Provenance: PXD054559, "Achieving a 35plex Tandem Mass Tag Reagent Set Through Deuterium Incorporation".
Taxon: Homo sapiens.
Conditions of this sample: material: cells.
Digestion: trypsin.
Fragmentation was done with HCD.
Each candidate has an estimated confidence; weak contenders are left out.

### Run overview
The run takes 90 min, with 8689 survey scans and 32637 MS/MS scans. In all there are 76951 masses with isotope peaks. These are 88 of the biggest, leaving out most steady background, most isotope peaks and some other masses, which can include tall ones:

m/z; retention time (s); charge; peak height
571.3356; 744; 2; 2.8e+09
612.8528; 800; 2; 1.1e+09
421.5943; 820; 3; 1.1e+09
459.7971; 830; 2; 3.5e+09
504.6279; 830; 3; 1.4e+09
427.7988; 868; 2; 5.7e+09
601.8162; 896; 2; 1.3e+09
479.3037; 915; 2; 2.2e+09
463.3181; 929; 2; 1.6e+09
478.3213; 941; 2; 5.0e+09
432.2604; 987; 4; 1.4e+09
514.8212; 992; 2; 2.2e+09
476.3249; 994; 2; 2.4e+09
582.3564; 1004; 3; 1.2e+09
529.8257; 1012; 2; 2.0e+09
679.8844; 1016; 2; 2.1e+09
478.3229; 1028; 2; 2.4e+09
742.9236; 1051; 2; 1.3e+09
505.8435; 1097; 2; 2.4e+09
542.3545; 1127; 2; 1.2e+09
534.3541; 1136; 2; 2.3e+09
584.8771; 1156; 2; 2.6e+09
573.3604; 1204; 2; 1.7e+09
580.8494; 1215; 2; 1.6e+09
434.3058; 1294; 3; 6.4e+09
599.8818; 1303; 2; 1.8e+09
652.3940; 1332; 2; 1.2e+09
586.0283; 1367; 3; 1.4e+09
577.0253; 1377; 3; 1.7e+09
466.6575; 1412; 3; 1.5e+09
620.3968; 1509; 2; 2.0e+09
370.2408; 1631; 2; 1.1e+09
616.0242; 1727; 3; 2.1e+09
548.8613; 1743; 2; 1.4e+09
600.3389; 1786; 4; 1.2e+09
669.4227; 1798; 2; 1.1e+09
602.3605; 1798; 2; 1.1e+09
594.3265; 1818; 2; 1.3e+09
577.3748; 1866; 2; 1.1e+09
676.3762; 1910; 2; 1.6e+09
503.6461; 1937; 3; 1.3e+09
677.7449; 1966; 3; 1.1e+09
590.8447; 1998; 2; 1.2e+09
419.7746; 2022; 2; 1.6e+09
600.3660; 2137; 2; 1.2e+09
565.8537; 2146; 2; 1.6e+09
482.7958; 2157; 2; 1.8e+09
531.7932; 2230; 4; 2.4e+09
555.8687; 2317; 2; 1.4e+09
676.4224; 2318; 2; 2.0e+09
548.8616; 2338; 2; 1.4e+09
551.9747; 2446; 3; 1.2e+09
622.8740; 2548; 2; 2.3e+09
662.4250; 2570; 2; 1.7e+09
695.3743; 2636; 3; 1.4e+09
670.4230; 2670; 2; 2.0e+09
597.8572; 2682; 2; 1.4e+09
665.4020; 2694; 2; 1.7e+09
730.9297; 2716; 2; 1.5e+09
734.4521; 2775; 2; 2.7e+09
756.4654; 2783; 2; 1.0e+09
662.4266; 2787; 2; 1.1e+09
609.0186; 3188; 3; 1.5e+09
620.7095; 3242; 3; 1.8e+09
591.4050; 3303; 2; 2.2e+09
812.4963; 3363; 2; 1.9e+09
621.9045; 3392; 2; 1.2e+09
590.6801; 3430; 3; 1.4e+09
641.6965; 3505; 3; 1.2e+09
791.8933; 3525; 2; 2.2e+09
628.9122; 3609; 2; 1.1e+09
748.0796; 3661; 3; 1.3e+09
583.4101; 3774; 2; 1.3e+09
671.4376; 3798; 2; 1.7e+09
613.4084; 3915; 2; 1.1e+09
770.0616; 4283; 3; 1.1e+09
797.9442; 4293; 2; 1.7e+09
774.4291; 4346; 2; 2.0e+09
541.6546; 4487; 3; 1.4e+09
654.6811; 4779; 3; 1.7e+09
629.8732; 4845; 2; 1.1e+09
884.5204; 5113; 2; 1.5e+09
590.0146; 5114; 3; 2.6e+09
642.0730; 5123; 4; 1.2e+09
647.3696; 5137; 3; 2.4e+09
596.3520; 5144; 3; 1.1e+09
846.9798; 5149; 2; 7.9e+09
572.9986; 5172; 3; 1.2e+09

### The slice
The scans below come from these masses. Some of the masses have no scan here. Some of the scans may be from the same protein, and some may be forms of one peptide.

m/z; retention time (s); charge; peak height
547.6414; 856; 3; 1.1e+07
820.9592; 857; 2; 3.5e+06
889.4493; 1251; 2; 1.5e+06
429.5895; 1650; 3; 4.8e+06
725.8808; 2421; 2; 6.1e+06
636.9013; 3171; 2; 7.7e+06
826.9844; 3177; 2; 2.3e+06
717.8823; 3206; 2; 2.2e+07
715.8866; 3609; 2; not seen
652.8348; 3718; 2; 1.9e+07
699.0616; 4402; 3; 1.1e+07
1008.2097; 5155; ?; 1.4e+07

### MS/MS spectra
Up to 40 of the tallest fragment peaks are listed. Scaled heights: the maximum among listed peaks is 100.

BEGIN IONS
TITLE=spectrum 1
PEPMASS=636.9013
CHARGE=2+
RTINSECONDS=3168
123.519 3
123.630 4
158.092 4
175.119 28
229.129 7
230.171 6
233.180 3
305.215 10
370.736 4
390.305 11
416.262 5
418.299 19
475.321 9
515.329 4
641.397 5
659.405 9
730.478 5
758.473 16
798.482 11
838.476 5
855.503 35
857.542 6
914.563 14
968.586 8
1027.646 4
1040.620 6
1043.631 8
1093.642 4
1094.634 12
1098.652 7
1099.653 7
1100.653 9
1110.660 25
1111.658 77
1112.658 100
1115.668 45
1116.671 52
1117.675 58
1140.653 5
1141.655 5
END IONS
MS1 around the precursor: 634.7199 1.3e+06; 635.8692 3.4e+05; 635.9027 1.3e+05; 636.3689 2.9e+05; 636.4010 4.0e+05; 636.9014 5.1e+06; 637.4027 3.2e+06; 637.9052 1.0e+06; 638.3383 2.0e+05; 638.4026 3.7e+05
What each peak is: y9 = 855.503; y1 = 175.119; b1 = 418.299; b5 = 758.473; b7 = 914.563; y8 = 798.482; a1 = 390.305; cleaved tag = 305.215; b4 = 659.405; b2 = 475.321; y2-NH3 = 229.129; b6 = 857.542; y9-NH3 = 838.476; a5 = 730.478; y4 = 416.262; b4-H2O = 641.397; y1-NH3 = 158.092; b8 = 1027.646; y5 = 515.329
Best match: [TMTpro]-LGPSVVGLAR (firm)

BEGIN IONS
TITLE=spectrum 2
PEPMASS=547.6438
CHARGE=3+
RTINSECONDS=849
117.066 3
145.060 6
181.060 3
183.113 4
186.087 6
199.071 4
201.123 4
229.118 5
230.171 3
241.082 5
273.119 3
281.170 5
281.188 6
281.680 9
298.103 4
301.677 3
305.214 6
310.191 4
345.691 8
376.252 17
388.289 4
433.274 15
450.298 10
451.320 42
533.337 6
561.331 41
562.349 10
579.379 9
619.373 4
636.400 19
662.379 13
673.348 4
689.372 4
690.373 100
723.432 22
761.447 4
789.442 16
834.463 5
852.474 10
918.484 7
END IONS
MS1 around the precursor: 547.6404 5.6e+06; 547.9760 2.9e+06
What each peak is: b4 = 690.373; y1 = 451.320; b3 = 561.331; y4 = 723.432; y3 = 636.400; b1 = 376.252; b5 = 789.442; b2 = 433.274; a4 = 662.379; y2-NH3 = 562.349; y5 = 852.474; y2 = 579.379; y2-NH3++ = 281.680; b6 = 918.484; internal SG = 145.060; cleaved tag = 305.214; internal GQ = 186.087; a3 = 533.337; internal EV = 229.118; y5-H2O = 834.463; y3-NH3 = 619.373; a5 = 761.447; y3-NH3++ = 310.191; b4-NH3 = 673.348; internal EV-CO = 201.123; internal SGQ = 273.119; internal SG-CO = 117.066
Best match: [TMTpro]-AGQEVESGQK[TMTpro] (firm)

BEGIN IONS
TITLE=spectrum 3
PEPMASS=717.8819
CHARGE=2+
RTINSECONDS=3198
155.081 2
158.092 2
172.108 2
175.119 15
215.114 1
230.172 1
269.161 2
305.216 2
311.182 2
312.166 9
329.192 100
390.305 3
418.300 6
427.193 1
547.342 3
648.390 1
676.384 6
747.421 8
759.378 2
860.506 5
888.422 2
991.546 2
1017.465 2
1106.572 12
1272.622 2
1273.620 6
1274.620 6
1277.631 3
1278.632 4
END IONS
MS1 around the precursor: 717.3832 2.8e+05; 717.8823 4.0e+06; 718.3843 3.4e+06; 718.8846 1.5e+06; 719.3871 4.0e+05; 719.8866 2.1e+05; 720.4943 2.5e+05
What each peak is: y3 = 329.192; y1 = 175.119; b7 = 1106.572; y3-NH3 = 312.166; b4 = 747.421; b1 = 418.300; b3 = 676.384; b5 = 860.506; b2 = 547.342; a1 = 390.305; y3-H2O = 311.182; cleaved tag = 305.216; y7 = 759.378; b6 = 991.546; y1-NH3 = 158.092; internal PG = 155.081; y9 = 1017.465; y8 = 888.422; y2-NH3 = 215.114; y4-NH3 = 427.193; a3 = 648.390
Best match: [TMTpro]-IEEALMDPGR (firm)

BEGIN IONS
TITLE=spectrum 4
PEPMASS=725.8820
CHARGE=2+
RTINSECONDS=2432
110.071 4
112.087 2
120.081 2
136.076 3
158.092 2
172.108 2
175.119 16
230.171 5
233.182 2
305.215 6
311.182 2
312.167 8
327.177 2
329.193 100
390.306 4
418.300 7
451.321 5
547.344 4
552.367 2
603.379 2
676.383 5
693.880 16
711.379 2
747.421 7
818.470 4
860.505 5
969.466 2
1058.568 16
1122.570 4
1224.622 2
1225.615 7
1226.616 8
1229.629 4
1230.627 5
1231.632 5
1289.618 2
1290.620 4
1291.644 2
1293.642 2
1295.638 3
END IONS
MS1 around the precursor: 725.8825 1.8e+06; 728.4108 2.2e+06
Relative to scan 3, this peptide measures about 16.00 Da heavier. Shared peaks include that scan's b1, b2, b3, b4, b5, y1 and y3. Moved by the same mass: that scan's b7 to 1122.570.
What each peak is: y3 = 329.193; precursor-CH4SO++ = 693.880; y1 = 175.119; b7-CH4SO = 1058.568; y3-NH3 = 312.167; b1 = 418.300; b4 = 747.421; cleaved tag = 305.215; b3 = 676.383; b5 = 860.505; a1 = 390.306; b7 = 1122.570; b2 = 547.344; y1-NH3 = 158.092; Imm-R-NH3 = 112.087; y9-CH4SO = 969.466; y3-H2O = 311.182; y7-CH4SO = 711.379
Best match: [TMTpro]-IEEALM[Oxidation]DPGR (firm)

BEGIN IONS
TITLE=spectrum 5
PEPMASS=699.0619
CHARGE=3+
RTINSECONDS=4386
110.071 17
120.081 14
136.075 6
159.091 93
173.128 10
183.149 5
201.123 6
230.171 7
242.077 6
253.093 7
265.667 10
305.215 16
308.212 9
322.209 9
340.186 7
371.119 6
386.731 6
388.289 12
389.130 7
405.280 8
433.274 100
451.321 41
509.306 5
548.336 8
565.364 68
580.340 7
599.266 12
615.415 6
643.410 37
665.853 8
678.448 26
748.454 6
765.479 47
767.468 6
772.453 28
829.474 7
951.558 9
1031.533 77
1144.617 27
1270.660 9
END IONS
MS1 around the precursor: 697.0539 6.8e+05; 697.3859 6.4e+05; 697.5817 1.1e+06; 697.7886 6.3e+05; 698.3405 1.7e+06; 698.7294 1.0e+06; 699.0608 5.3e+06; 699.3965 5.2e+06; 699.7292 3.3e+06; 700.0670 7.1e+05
What each peak is: b1 = 433.274; Imm-W = 159.091; b7 = 1031.533; y2 = 565.364; y4 = 765.479; y1 = 451.321; b3 = 643.410; b4 = 772.453; b8 = 1144.617; y3 = 678.448; cleaved tag = 305.215; internal PLEGSD = 599.266; internal SL-CO = 173.128; y5 = 951.558; y2-NH3 = 548.336; a1 = 405.280; internal PLE = 340.186; b5 = 829.474; internal EGSD = 389.130; y4-NH3 = 748.454; internal SL = 201.123; a3 = 615.415
Best match: [TMTpro]-QPLEGSDLWSLNK[TMTpro] (firm)

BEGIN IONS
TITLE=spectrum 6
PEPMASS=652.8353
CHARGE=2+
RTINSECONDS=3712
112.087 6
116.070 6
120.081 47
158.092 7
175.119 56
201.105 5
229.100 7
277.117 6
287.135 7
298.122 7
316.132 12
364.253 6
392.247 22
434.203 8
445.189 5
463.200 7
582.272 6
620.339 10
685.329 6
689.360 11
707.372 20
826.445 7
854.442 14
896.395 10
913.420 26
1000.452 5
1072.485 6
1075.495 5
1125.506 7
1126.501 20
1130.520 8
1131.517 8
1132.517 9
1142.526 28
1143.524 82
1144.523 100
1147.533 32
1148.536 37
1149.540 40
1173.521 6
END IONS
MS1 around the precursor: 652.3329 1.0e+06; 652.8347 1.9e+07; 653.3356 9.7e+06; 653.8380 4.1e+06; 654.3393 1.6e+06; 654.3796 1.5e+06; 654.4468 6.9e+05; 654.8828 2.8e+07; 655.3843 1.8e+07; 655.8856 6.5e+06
What each peak is: y1 = 175.119; Imm-F = 120.081; y7 = 913.420; b1 = 392.247; b4 = 707.372; b5 = 854.442; internal PMS = 316.132; b4-H2O = 689.360; y7-NH3 = 896.395; b3 = 620.339; y3-NH3 = 434.203; internal PMS-H2O = 298.122; y1-NH3 = 158.092; a5 = 826.445; y2-NH3 = 287.135; internal PMSF = 463.200; a1 = 364.253; y5 = 685.329; Imm-R-NH3 = 112.087
Best match: [TMTpro]-SPMSFFER (firm)

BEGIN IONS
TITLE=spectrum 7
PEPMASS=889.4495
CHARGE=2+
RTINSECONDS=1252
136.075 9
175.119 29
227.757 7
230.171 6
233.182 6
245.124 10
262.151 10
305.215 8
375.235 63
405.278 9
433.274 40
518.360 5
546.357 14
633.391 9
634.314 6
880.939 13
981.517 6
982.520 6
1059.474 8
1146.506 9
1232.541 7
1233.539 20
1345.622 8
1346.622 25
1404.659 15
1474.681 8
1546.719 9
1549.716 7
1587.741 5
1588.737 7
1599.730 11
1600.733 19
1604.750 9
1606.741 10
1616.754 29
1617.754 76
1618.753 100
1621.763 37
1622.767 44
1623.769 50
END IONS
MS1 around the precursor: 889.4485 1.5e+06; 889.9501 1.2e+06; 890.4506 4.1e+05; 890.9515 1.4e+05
What each peak is: y3 = 375.235; b1 = 433.274; y1 = 175.119; b2 = 546.357; precursor-NH3++ = 880.939; y2-NH3 = 245.124; y2 = 262.151; a1 = 405.278; Imm-Y = 136.075; b3 = 633.391; cleaved tag = 305.215; y13 = 1345.622; y12 = 1232.541; y6 = 634.314; b7 M+1 = 982.520; b7 = 981.517; a2 = 518.360
Best match: [TMTpro]-QLSSSSSYSGDISR (firm)

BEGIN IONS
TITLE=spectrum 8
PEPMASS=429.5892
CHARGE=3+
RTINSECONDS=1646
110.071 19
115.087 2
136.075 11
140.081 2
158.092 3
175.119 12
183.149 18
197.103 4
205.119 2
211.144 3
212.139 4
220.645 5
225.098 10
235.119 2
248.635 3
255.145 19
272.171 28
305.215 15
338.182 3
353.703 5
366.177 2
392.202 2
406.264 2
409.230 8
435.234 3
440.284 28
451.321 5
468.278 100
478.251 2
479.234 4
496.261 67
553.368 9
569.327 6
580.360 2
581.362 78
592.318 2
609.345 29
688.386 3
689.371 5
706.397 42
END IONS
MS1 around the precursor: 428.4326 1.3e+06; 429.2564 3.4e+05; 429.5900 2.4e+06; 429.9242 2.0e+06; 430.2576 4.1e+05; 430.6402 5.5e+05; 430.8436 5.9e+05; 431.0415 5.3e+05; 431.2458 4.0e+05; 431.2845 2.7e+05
What each peak is: b1 = 468.278; b2 = 581.362; y4 = 496.261; y6 = 706.397; y5 = 609.345; y2 = 272.171; a1 = 440.284; Imm-H = 110.071; y2-NH3 = 255.145; internal LP-CO = 183.149; cleaved tag = 305.215; y1 = 175.119; Imm-Y = 136.075; internal SH = 225.098; a2 = 553.368; y3 = 409.230; y6++ = 353.703; y6-NH3 = 689.371; y4-NH3 = 479.234; internal SH-CO = 197.103; internal PISH = 435.234; internal LP = 211.144; y6-H2O = 688.386; internal ISH = 338.182; y4++ = 248.635; y1-NH3 = 158.092; y4-H2O = 478.251; y3++ = 205.119; y3-NH3 = 392.202; y5-NH3 = 592.318; internal HP = 235.119
Best match: [TMTpro]-YLPISHPR (firm)

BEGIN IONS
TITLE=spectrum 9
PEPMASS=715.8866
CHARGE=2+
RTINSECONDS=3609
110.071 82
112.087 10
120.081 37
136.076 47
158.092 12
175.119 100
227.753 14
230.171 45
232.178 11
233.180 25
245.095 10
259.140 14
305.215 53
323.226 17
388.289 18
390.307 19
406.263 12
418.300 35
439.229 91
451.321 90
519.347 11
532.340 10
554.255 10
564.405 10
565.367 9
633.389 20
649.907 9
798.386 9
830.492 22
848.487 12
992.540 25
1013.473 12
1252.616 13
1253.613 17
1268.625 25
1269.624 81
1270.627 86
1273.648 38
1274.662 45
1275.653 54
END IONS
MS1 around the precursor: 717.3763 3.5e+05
What each peak is: y1 = 175.119; y3 = 439.229; cleaved tag = 305.215; Imm-Y = 136.076; b1 = 418.300; b6 = 992.540; b3 = 633.389; a1 = 390.307; y2-NH3 = 259.140; y1-NH3 = 158.092; y8 = 1013.473; b2 = 532.340; y4 = 554.255; Imm-R-NH3 = 112.087; y6 = 798.386
Best match: [TMTpro]-LNTIMDYTR (firm)

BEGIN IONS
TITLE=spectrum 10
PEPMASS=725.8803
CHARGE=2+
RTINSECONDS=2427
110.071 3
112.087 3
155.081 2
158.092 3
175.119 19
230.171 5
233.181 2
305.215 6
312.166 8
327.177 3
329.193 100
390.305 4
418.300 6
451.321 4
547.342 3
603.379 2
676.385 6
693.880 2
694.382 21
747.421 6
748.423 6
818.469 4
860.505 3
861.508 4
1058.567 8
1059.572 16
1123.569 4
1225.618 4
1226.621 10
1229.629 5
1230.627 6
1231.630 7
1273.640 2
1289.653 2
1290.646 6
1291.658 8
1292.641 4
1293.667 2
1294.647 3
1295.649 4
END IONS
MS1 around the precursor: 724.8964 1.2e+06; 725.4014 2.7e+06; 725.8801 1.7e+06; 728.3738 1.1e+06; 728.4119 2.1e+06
Same precursor as scan 4 and at about the same time. Shared peaks include scan 4's b1, b2, b3, b4, b5, y1 and y3.
What each peak is: y3 = 329.193; y1 = 175.119; y3-NH3 = 312.166; b7-CH4SO = 1058.567; b1 = 418.300; b4 = 747.421; b3 = 676.385; cleaved tag = 305.215; a1 = 390.305; b2 = 547.342; b5 = 860.505; Imm-R-NH3 = 112.087; y1-NH3 = 158.092; precursor-CH4SO++ = 693.880; internal PG = 155.081
Best match: [TMTpro]-IEEALM[Oxidation]DPGR (firm)

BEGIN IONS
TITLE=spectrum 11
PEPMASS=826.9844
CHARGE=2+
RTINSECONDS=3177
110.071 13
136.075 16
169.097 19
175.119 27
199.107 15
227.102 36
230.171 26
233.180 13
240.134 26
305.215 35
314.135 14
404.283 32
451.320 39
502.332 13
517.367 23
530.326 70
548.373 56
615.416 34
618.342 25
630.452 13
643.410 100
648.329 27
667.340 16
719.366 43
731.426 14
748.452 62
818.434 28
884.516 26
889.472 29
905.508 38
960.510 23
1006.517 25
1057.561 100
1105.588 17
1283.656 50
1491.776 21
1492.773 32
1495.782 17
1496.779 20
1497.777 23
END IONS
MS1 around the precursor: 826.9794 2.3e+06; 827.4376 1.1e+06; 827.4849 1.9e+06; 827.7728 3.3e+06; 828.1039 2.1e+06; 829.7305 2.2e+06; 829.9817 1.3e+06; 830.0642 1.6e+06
What each peak is: y4 = 748.452; y1 = 451.320; b5 = 905.508; cleaved tag = 305.215; b1 = 404.283; b2 = 517.367; y4-NH3 = 731.426; b3 = 630.452
Best match: [TMTpro]-VLLC[Carbamidomethyl]DPEAK[TMTpro] (firm)

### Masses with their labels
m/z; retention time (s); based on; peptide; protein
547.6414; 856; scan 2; [TMTpro]-AGQEVESGQK[TMTpro]; PDCD11
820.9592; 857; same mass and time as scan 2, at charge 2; [TMTpro]-AGQEVESGQK[TMTpro]; PDCD11
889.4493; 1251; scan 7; [TMTpro]-QLSSSSSYSGDISR; ABCC1
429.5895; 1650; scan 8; [TMTpro]-YLPISHPR; PDCD11
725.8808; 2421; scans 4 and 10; [TMTpro]-IEEALM[Oxidation]DPGR; PDCD11
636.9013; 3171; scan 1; [TMTpro]-LGPSVVGLAR; PDCD11
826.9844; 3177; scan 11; [TMTpro]-VLLC[Carbamidomethyl]DPEAK[TMTpro]; PDCD11
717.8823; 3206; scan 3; [TMTpro]-IEEALMDPGR; PDCD11
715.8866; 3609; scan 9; [TMTpro]-LNTIMDYTR; ABCC1 (or a close relative)
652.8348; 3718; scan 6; [TMTpro]-SPMSFFER; ABCC1
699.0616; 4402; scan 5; [TMTpro]-QPLEGSDLWSLNK[TMTpro]; ABCC1
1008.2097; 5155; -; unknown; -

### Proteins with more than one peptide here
- Scans 1, 2, 3, 4, 8, 10 and 11: 5 peptides of Protein RRP5 homolog (PDCD11, Q14690). These scans cover residues 507-515, 882-891, 1103-1110, 1343-1352 and 1591-1600 of its 1871 residues.
- Scans 5, 6, 7 and 9: 4 peptides of Multidrug resistance-associated protein 1 (ABCC1, P33527). These scans cover residues 234-246, 913-926, 1059-1066 and 1488-1496 of its 1531 residues. 1 of the peptides could also come from a close relative.